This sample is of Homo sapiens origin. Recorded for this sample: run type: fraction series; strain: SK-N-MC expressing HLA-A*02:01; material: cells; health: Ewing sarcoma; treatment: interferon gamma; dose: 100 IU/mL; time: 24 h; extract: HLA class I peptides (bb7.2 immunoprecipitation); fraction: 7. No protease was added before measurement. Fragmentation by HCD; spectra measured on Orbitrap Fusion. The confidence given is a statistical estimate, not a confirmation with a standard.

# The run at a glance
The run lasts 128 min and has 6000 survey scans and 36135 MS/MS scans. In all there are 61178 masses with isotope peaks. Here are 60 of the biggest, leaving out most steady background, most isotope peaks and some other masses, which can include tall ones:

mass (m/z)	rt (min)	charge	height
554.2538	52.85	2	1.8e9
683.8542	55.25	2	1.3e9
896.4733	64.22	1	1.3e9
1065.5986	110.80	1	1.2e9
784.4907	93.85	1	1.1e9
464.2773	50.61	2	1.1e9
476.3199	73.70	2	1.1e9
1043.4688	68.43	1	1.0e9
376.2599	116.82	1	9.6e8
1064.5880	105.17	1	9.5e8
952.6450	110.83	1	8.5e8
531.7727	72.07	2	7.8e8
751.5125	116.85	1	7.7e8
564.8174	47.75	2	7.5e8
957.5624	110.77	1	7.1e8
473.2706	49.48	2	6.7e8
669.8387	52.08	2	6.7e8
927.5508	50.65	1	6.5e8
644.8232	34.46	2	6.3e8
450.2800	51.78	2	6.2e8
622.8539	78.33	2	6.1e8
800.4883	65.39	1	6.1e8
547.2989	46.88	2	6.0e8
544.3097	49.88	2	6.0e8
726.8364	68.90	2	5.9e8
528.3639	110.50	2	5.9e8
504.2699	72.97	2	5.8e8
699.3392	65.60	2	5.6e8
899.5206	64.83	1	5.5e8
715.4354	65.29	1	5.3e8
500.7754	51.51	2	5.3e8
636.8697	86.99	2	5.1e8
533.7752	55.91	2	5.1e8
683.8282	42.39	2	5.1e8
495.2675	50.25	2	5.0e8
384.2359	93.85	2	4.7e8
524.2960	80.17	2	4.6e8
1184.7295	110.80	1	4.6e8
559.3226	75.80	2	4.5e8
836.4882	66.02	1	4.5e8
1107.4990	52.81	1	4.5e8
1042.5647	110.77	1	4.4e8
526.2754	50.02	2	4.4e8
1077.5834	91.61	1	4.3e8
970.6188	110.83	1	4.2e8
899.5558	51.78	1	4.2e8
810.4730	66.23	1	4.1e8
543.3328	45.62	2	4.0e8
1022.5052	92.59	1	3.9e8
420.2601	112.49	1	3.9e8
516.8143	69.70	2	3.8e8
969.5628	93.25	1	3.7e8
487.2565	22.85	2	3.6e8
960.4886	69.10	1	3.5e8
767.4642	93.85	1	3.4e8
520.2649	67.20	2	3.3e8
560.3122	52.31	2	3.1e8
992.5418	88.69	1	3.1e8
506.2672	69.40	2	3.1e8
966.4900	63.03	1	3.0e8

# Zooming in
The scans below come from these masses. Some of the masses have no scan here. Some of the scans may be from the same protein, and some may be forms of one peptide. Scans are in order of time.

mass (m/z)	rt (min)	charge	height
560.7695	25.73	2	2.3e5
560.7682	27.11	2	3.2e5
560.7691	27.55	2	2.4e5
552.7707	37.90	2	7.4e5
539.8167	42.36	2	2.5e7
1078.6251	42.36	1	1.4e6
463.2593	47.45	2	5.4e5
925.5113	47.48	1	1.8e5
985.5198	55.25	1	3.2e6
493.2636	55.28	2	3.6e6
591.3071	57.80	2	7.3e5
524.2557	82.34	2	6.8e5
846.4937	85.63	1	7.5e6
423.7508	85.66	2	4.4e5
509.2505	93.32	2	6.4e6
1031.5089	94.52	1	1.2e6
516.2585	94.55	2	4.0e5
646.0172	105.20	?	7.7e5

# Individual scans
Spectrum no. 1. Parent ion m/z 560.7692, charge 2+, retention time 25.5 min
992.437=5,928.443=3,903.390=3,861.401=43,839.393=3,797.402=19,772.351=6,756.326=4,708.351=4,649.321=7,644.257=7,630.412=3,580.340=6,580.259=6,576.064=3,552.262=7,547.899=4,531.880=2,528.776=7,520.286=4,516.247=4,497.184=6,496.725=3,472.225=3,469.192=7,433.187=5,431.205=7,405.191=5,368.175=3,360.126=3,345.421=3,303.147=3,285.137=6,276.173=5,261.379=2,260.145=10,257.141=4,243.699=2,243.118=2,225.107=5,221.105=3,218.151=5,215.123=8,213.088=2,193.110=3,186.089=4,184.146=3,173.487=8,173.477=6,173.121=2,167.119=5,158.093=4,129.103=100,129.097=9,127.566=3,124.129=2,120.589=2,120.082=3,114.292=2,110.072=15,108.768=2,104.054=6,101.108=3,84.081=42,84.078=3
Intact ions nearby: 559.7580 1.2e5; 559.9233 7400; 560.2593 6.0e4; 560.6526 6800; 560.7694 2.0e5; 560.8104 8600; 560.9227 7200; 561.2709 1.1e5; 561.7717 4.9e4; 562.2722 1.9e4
Peptide call: KMPDM[Oxidation]HFKA, high
From: Neuroblast differentiation-associated protein AHNAK (AHNAK, Q09666)
Peaks accounted for:
84.08: immonium K-17
101.11: a1
104.05: immonium M
110.07: immonium H
120.08: immonium F
218.15: y2
243.12: b2-17
260.15: b2
360.13: int PDM[Oxidation]
431.21: y7(2+)
472.23: b4
496.73: y8(2+)
497.18: int PDM[Oxidation]H
516.25: b8(2+)
528.78: parent-64(2+)
552.26: parent-17(2+)
644.26: int PDM[Oxidation]HF
649.32: y5
756.33: b6
772.35: int PDM[Oxidation]HFK
797.40: y7-64
839.39: b7-64
861.40: y7
903.39: b7
928.44: y8-64
992.44: y8

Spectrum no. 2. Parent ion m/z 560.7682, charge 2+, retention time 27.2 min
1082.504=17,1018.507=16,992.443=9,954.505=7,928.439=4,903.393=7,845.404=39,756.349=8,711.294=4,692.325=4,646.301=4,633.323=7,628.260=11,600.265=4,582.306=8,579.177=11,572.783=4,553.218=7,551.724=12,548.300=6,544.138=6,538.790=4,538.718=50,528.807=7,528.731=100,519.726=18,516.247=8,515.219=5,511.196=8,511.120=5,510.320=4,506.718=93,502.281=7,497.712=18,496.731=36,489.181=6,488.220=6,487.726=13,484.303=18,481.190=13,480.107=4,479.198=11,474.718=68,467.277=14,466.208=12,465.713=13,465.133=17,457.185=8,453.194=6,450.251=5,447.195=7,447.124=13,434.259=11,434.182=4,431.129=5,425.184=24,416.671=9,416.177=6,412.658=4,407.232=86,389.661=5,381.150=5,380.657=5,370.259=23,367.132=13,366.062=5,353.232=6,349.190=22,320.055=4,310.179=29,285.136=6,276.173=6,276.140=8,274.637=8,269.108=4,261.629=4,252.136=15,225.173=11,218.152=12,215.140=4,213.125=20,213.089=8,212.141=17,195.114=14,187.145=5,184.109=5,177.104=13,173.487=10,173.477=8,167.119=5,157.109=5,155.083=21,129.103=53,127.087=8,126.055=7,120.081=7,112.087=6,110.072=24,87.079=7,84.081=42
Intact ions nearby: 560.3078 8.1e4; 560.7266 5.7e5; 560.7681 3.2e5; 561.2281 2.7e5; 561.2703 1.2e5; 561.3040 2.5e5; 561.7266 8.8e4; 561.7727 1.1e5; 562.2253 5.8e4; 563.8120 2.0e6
Same precursor as scan 1, but 2 min later. A modification may sit on another residue here, which would move the fragments between the two sites. Recurring here: that scan's b7, b8(2+), y2 and y8.
Peptide call: KM[Oxidation]PDMHFKA, fairly high
From: Neuroblast differentiation-associated protein AHNAK (AHNAK, Q09666)
Peaks accounted for:
84.08: immonium K-17
110.07: immonium H
120.08: immonium F
212.14: b2-64
218.15: y2
276.14: b2
488.22: b4
502.28: y4
516.25: b8(2+)
633.32: y5
692.33: b6-64
845.40: y7
903.39: b7
928.44: y8-64
992.44: y8

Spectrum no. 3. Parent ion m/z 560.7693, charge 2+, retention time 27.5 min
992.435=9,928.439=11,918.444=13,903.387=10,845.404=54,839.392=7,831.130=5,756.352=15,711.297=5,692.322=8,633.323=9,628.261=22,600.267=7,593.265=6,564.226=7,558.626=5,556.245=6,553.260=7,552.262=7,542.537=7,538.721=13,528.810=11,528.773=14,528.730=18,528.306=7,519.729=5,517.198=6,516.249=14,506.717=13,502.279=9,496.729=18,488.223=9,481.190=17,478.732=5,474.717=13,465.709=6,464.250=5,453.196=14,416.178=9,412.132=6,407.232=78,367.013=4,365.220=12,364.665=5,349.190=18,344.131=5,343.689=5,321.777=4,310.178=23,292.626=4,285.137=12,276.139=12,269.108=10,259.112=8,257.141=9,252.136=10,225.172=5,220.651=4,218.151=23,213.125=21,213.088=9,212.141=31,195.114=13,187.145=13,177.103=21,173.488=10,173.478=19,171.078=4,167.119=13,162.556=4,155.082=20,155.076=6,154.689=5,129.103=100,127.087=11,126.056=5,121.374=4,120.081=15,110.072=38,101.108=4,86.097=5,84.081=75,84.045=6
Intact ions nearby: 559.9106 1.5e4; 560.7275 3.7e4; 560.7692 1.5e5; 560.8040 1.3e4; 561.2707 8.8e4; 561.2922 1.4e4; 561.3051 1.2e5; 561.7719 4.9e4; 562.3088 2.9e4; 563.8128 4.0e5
Same precursor as scan 1, but 2 min later. A modification may sit on another residue here, which would move the fragments between the two sites. Shared peaks include that scan's b7, b8(2+), y2, y8 and y8(2+).
Peptide call: KM[Oxidation]PDMHFKA, high
From: Neuroblast differentiation-associated protein AHNAK (AHNAK, Q09666)
Peaks accounted for:
84.08: immonium K-17
101.11: a1
110.07: immonium H
120.08: immonium F
212.14: b2-64
218.15: y2
259.11: b2-17
276.14: b2
344.13: int PDM
365.22: y3
416.18: int MHF
481.19: int PDMH
488.22: b4
496.73: y8(2+)
502.28: y4
516.25: b8(2+)
528.77: parent-64(2+)
552.26: parent-17(2+)
628.26: int PDMHF
633.32: y5
692.32: b6-64
756.35: int PDMHFK
839.39: b7-64
845.40: y7
903.39: b7
928.44: y8-64
992.44: y8

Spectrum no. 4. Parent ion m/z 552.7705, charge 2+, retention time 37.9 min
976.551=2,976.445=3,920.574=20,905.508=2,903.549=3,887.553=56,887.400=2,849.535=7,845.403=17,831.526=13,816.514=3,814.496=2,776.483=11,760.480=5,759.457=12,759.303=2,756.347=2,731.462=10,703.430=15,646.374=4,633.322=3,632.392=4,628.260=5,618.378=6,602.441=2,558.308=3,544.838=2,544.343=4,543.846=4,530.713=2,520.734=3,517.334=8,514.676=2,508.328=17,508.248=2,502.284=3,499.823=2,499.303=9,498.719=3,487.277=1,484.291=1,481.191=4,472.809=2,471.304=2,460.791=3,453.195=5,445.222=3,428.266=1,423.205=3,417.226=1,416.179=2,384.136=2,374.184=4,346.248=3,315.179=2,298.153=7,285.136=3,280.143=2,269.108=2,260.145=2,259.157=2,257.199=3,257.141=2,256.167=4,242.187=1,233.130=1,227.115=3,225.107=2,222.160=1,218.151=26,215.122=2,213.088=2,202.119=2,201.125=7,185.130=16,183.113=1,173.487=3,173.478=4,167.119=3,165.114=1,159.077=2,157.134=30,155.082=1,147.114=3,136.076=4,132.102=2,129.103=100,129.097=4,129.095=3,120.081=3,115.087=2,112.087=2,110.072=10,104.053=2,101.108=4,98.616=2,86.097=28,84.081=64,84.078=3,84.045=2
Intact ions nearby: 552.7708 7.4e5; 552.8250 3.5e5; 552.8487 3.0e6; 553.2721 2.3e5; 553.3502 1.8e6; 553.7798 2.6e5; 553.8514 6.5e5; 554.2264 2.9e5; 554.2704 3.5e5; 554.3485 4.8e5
Relative to scan 2, the neutral mass is about 16.00 Da lighter. Shared peaks include scan 2's y2, y4, y5 and y7. Moved by the same mass, divided by the ion's charge: that scan's b2 to 260.15, b7 to 887.40, b8(2+) to 508.25, y8 to 976.45.
Peptide call: KMPDMHFKA, fairly high
From: Neuroblast differentiation-associated protein AHNAK (AHNAK, Q09666)
Peaks accounted for:
84.08: immonium K-17
101.11: a1
104.05: immonium M
110.07: immonium H
120.08: immonium F
201.13: y2-17
218.15: y2
260.15: b2
423.21: y7(2+)
502.28: y4
508.25: b8(2+)
633.32: y5
845.40: y7
887.40: b7
976.45: y8
Likely interfering peptide: ALASRFLKKA [z=2] - b2 185.13, b3 256.17, y3 346.25, b5 499.30, b6 646.37, b7 759.46, y7 849.54, b8 887.55, y8 920.57

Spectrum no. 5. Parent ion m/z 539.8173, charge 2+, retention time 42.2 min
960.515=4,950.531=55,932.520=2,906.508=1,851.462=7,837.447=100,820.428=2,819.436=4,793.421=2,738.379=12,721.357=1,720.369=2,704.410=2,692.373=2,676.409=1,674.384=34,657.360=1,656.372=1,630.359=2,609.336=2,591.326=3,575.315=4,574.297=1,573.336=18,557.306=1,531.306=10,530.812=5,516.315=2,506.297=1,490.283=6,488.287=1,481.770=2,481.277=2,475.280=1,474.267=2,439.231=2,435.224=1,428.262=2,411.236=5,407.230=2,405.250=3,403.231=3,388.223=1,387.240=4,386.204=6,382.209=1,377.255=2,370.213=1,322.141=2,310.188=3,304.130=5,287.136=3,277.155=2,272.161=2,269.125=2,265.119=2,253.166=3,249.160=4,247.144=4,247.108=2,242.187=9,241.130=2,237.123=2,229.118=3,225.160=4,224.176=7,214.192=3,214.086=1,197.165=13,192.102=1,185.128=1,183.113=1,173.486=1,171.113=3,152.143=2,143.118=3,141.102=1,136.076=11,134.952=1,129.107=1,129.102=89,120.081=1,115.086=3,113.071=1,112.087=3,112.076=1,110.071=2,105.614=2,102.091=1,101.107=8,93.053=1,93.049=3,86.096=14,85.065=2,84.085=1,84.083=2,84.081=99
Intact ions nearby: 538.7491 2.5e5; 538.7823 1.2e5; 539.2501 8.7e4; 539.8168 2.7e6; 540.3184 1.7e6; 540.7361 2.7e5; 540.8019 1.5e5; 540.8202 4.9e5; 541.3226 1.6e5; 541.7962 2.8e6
Peptide call: KLYTGLREV, high
From: Cullin-3 (CUL3, Q13618)
Peaks accounted for:
84.08: immonium K-17
86.10: immonium L/I
101.11: a1
112.09: immonium R-17
136.08: immonium Y
143.12: int GL-28
171.11: int GL
214.19: a2
224.18: b2-18
225.16: b2-17
229.12: y2-18
237.12: int YT-28
242.19: b2
247.11: int YT-18
249.16: int LY-28
265.12: int YT
272.16: int TGL
277.16: int LY
304.13: int YTG-18
322.14: int YTG
377.26: a3
386.20: y3-17
387.24: b3-18
388.22: b3-17
403.23: y3
405.25: b3
428.26: int TGLR
435.22: int LYTG
481.28: b8(2+)
488.29: b4-18
506.30: b4
516.32: y4
530.81: parent-18(2+)
531.31: parent-17(2+)
573.34: y5
656.37: y6-18
657.36: y6-17
674.38: y6
676.41: b6
819.44: y7-18
820.43: y7-17
837.45: y7
932.52: y8-18
950.53: y8

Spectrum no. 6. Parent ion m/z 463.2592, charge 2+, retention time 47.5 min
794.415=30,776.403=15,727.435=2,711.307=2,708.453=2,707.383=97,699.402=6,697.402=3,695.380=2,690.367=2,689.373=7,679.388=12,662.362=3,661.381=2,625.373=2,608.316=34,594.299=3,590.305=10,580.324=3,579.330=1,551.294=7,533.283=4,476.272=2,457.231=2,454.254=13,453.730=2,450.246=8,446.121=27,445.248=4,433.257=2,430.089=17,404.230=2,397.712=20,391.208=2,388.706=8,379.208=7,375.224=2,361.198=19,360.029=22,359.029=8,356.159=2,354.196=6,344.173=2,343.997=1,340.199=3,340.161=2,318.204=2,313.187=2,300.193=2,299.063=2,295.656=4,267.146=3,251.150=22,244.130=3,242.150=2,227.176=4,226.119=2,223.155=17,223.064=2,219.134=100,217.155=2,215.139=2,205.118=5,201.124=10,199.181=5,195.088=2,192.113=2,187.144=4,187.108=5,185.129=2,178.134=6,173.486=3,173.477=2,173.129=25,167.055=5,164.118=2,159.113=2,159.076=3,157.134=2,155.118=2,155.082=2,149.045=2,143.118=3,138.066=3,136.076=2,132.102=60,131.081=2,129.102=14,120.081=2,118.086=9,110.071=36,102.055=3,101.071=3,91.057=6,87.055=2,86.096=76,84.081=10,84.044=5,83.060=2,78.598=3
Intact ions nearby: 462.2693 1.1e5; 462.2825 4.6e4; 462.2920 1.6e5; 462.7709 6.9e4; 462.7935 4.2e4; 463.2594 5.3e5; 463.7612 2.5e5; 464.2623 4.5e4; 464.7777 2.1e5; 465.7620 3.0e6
Peptide call: HLQATGVSL, high
From: Cullin-3 (CUL3, Q13618)
Peaks accounted for:
84.04: immonium Q-17
86.10: immonium L/I
101.07: immonium Q
110.07: immonium H
131.08: int TG-28
132.10: y1
159.08: int TG
159.11: int VS-28
187.11: int VS
201.12: y2-18
219.13: y2
223.16: a2
226.12: int GVS-18
242.15: int LQ
244.13: int GVS
251.15: b2
267.15: b5-18(2+)
295.66: b6-18(2+)
300.19: y3-18
313.19: int LQA
318.20: y3
354.20: b7(2+)
361.20: b3-18
375.22: y4
379.21: b3
388.71: b8-18(2+)
397.71: b8(2+)
450.25: b4
454.25: parent-18(2+)
476.27: y5
533.28: b5-18
551.29: b5
580.32: a6
590.31: b6-18
608.32: b6
679.39: a7
689.37: b7-18
707.38: b7
776.40: b8-18
794.42: b8

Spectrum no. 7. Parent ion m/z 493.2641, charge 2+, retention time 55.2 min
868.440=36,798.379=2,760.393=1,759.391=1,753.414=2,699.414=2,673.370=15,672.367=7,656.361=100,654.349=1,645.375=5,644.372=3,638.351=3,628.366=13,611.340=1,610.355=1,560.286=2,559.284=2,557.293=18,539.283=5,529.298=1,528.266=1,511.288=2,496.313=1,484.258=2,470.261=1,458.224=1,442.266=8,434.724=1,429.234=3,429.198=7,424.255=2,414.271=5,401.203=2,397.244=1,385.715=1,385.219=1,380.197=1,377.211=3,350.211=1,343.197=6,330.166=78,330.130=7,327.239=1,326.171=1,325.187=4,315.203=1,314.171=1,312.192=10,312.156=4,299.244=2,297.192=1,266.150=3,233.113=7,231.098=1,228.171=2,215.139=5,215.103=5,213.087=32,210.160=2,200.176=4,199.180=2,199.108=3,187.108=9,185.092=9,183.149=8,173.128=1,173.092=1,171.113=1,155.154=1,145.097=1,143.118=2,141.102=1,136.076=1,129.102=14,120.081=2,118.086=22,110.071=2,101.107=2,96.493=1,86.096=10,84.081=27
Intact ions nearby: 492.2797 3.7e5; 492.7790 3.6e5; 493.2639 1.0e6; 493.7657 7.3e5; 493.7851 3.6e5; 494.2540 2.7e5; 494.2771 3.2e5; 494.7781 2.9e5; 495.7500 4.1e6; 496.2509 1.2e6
Peptide call: KVDVDVPDV, high
From: Neuroblast differentiation-associated protein AHNAK (AHNAK, Q09666)
Peaks accounted for:
84.08: immonium K-17
101.11: a1
118.09: y1
185.09: int PD-28
200.18: a2
210.16: b2-18
213.09: int PD
215.10: y2-18
228.17: b2
233.11: y2
312.16: y3-18
314.17: int VDV
315.20: a3
325.19: b3-18
326.17: b3-17
330.13: int DVD
330.17: y3
343.20: b3
377.21: b7(2+)
414.27: a4
424.26: b4-18
429.20: int VDVD
429.23: y4
434.72: b8(2+)
442.27: b4
484.26: parent-18(2+)
529.30: a5
539.28: b5-18
557.29: b5
628.37: a6
638.35: b6-18
656.36: b6
753.41: b7
868.44: b8

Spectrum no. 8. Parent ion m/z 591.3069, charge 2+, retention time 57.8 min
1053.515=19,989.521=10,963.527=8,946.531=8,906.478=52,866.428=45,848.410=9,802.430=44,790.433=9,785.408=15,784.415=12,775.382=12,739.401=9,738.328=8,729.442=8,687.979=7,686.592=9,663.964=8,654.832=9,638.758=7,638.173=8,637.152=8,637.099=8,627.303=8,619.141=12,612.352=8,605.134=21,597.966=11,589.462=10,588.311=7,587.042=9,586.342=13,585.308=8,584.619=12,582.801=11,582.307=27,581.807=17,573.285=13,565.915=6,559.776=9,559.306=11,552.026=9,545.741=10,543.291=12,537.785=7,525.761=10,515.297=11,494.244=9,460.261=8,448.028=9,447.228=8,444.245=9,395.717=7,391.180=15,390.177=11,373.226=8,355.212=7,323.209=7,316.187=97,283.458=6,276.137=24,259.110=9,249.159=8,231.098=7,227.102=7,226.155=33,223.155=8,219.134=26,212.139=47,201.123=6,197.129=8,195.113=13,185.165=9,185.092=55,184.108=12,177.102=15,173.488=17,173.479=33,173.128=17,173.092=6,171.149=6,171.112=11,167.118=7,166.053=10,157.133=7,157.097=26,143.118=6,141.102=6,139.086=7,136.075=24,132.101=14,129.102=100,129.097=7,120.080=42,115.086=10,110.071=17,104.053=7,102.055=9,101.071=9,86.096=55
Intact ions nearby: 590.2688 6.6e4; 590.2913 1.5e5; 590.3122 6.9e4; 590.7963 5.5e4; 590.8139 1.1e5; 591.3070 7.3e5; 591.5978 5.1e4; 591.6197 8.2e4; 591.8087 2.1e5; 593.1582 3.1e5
Peptide call: KM[Oxidation]PKFSMPSL, fairly high
From: Neuroblast differentiation-associated protein AHNAK (AHNAK, Q09666)
Peaks accounted for:
86.10: immonium L/I
104.05: immonium M
120.08: immonium F
132.10: y1
201.12: y2-18
212.14: b2-64
219.13: y2
259.11: b2-17
276.14: b2
316.19: y3
373.23: int PKF
447.23: y4
494.24: int KFSM
525.76: b9(2+)
559.31: parent-64(2+)
582.31: parent-18(2+)
802.43: b7-64
848.41: b7-18
866.43: b7
906.48: y8
989.52: y9-64
1053.52: y9

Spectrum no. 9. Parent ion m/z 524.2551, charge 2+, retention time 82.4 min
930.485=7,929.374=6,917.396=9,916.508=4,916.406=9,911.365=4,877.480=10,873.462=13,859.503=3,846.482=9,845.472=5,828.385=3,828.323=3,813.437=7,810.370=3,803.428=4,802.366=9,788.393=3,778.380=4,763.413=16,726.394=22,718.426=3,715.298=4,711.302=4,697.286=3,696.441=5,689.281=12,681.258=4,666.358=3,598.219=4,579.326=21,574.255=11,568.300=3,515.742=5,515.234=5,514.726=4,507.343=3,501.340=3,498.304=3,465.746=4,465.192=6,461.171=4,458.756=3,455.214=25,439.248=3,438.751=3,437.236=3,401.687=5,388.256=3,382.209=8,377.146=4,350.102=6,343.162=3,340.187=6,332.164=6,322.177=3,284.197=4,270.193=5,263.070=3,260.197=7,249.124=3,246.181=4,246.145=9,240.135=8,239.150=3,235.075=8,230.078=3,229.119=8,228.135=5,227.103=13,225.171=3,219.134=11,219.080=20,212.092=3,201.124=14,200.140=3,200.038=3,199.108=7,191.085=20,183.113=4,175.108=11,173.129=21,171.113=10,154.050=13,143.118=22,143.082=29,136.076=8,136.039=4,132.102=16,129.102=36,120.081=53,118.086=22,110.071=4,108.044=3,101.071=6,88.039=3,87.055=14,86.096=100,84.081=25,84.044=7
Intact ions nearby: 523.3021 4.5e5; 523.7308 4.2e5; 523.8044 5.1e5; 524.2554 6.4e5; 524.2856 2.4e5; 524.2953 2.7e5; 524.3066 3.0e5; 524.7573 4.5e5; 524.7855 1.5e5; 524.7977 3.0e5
Peptide call: SM[Oxidation]PEIDLNL, high
From: Neuroblast differentiation-associated protein AHNAK (AHNAK, Q09666)
Peaks accounted for:
84.04: immonium E-18
86.10: immonium L/I
87.06: immonium N
88.04: immonium D
132.10: y1
228.14: y2-18
229.12: y2-17
235.08: b2
246.15: y2
340.19: int PEI
343.16: int DLN
455.21: int PEID
461.17: b4
515.74: parent-17(2+)
568.30: int PEIDL
574.26: b5
689.28: b6
802.37: b7
813.44: y7
916.41: b8
Likely interfering peptide: RLPPDFFGV [z=2] - y1 118.09, y2 175.11, b2 270.19, y3 322.18, b5 579.33, b6 726.39, y7 778.38, b7 873.46, b8 930.49

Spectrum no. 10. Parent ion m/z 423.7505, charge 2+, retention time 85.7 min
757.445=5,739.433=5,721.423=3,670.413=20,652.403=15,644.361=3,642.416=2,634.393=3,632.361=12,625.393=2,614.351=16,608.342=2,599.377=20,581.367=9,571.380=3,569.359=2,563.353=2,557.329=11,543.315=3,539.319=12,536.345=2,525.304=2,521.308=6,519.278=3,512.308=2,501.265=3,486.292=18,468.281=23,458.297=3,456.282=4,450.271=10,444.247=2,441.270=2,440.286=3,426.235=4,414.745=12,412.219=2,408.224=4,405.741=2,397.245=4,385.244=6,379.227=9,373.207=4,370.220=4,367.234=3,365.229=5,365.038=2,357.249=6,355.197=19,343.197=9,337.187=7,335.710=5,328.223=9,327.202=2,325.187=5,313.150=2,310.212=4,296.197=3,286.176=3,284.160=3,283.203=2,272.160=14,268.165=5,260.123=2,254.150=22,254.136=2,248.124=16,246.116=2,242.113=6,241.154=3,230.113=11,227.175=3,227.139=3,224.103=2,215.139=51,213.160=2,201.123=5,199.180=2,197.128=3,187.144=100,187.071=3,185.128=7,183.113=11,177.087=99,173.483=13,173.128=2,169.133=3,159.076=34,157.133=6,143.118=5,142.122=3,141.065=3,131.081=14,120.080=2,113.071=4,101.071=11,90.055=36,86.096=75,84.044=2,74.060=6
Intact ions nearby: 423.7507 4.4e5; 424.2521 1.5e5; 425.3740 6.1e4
Peptide call: TLLSAIASA, high
From: Methyl-CpG-binding domain protein 3 (MBD3, O95983)
Peaks accounted for:
74.06: a1
86.10: immonium L/I
90.06: y1
157.13: int AI-28
159.08: y2-18
173.13: int LS-28
177.09: y2
183.11: int LS-18
185.13: int AI
187.14: a2
197.13: b2-18
199.18: int LL-28
201.12: int LS
215.14: b2
227.18: int LL
230.11: y3-18
248.12: y3
254.15: int LSA-18
272.16: int LSA
310.21: b3-18
328.22: b3
343.20: y4-18
385.24: int LLSA
397.25: b4-18
414.75: parent-18(2+)
458.30: a5
468.28: b5-18
486.29: b5
501.27: y6-18
519.28: y6
571.38: a6
581.37: b6-18
599.38: b6
614.35: y7-18
632.36: y7
642.42: a7
652.40: b7-18
670.41: b7
739.43: b8-18
757.45: b8

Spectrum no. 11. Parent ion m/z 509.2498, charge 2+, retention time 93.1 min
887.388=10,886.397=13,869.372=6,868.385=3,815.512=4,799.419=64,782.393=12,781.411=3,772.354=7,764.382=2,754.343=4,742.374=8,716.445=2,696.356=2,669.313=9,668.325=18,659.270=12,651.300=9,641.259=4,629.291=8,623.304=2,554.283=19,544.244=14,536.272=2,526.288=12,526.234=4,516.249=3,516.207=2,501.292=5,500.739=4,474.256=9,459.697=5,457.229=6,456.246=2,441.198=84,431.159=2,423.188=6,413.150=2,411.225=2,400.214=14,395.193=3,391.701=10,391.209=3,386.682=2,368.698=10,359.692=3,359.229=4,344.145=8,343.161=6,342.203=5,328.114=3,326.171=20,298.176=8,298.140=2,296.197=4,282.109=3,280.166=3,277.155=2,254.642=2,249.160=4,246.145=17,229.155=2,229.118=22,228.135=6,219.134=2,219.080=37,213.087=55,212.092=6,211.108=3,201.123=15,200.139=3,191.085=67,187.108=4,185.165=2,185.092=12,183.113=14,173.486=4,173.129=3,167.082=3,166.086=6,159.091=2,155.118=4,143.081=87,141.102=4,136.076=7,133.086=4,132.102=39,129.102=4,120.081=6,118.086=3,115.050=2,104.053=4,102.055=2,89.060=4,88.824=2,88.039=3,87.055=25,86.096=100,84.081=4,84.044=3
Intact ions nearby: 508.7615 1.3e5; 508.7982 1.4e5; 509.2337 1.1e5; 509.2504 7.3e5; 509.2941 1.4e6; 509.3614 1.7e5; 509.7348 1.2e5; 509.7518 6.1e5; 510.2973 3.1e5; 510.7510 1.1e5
Peptide call: SMPDIDLNL, low; alternatively SMPDLDLNL, low
The sequence fits with Ile and with Leu.
From: Neuroblast differentiation-associated protein AHNAK (AHNAK, Q09666)
Peaks accounted for (top candidate):
86.10: immonium L/I
87.06: immonium N
88.04: immonium D
104.05: immonium M
132.10: y1
185.09: int PD-28
191.09: a2
213.09: int PD
219.08: b2
228.14: y2-18
229.12: y2-17
246.15: y2
326.17: int PDI
342.20: y3-17
343.16: int DLN
344.15: int DID
359.23: y3
413.15: b4-18
431.16: b4
441.20: int PDID
456.25: y4-18
457.23: y4-17
474.26: y4
500.74: parent-17(2+)
516.25: a5
526.23: b5-18
544.24: b5
554.28: int PDIDL
641.26: b6-18
659.27: b6
668.33: int PDIDLN
754.34: b7-18
772.35: b7
781.41: y7-18
782.39: y7-17
799.42: y7
868.39: b8-18
869.37: b8-17
886.40: b8

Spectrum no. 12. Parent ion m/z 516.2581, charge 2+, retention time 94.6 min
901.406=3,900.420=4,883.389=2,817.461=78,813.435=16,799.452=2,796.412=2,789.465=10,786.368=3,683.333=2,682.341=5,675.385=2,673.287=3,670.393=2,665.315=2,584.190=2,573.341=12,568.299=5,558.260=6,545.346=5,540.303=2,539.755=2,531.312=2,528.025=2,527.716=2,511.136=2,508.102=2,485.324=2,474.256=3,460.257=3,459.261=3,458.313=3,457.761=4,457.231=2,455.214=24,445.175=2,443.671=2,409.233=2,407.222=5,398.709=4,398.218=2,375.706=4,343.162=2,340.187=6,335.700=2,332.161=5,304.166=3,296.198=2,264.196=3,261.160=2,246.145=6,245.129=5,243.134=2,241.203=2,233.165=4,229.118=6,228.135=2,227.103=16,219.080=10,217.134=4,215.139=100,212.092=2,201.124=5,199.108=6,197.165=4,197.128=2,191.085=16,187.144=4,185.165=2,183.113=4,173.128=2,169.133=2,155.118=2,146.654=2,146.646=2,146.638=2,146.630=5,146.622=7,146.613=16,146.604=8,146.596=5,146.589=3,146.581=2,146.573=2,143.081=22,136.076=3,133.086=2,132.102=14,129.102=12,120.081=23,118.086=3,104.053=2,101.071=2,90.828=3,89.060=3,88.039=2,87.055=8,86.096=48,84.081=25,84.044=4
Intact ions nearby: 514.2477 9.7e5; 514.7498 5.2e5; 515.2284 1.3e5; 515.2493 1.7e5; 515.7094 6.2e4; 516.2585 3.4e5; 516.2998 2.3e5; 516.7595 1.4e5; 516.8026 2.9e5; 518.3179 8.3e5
Against scan 9, this peptide measures about 15.99 Da lighter. Shared peaks include scan 9's y1, y2 and y7. Moved by the same mass: scan 9's b2 to 219.08, b4 to 445.18, b5 to 558.26, b6 to 673.29, b7 to 786.37.
Peptide call: SMPEIDLNL, high
From: Neuroblast differentiation-associated protein AHNAK (AHNAK, Q09666)
Peaks accounted for:
84.04: immonium E-18
86.10: immonium L/I
87.06: immonium N
88.04: immonium D
104.05: immonium M
132.10: y1
191.09: a2
219.08: b2
228.14: y2-18
229.12: y2-17
246.15: y2
340.19: int PEI
343.16: int DLN
445.18: b4
455.21: int PEID
457.23: y4-17
474.26: y4
558.26: b5
568.30: int PEIDL
673.29: b6
682.34: int PEIDLN
786.37: b7
796.41: y7-17
813.44: y7
883.39: b8-17
900.42: b8

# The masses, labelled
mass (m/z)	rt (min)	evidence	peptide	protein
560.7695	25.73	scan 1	KMPDM[Oxidation]HFKA	AHNAK
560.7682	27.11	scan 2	KM[Oxidation]PDMHFKA	AHNAK
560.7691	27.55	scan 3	KM[Oxidation]PDMHFKA	AHNAK
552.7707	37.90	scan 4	KMPDMHFKA	AHNAK
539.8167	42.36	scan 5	KLYTGLREV	CUL3
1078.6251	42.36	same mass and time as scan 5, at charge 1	KLYTGLREV	CUL3
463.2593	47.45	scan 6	HLQATGVSL	CUL3
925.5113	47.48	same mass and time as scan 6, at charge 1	HLQATGVSL	CUL3
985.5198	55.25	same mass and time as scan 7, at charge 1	KVDVDVPDV	AHNAK
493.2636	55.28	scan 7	KVDVDVPDV	AHNAK
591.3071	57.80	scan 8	KM[Oxidation]PKFSMPSL	AHNAK
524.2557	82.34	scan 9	SM[Oxidation]PEIDLNL	AHNAK
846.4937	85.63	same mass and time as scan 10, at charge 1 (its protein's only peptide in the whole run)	TLLSAIASA	MBD3 (rests on one peptide)
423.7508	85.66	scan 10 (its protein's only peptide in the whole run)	TLLSAIASA	MBD3 (rests on one peptide)
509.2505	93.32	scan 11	SMPDIDLNL (I or L uncertain)	AHNAK
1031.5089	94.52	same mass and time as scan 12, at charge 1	SMPEIDLNL	AHNAK
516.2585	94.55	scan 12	SMPEIDLNL	AHNAK
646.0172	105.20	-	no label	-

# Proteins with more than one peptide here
- Scans 1, 2, 3, 4, 7, 8, 9, 11 and 12: 5 peptides of Neuroblast differentiation-associated protein AHNAK (AHNAK, Q09666). These scans cover residues 1002-1011, 1911-1919, 2708-2716, 3185-3193 and 3294-3302 of its 5890 residues.
- Scans 5 and 6: 2 peptides of Cullin-3 (CUL3, Q13618). These scans cover residues 72-80 and 490-498 of its 768 residues.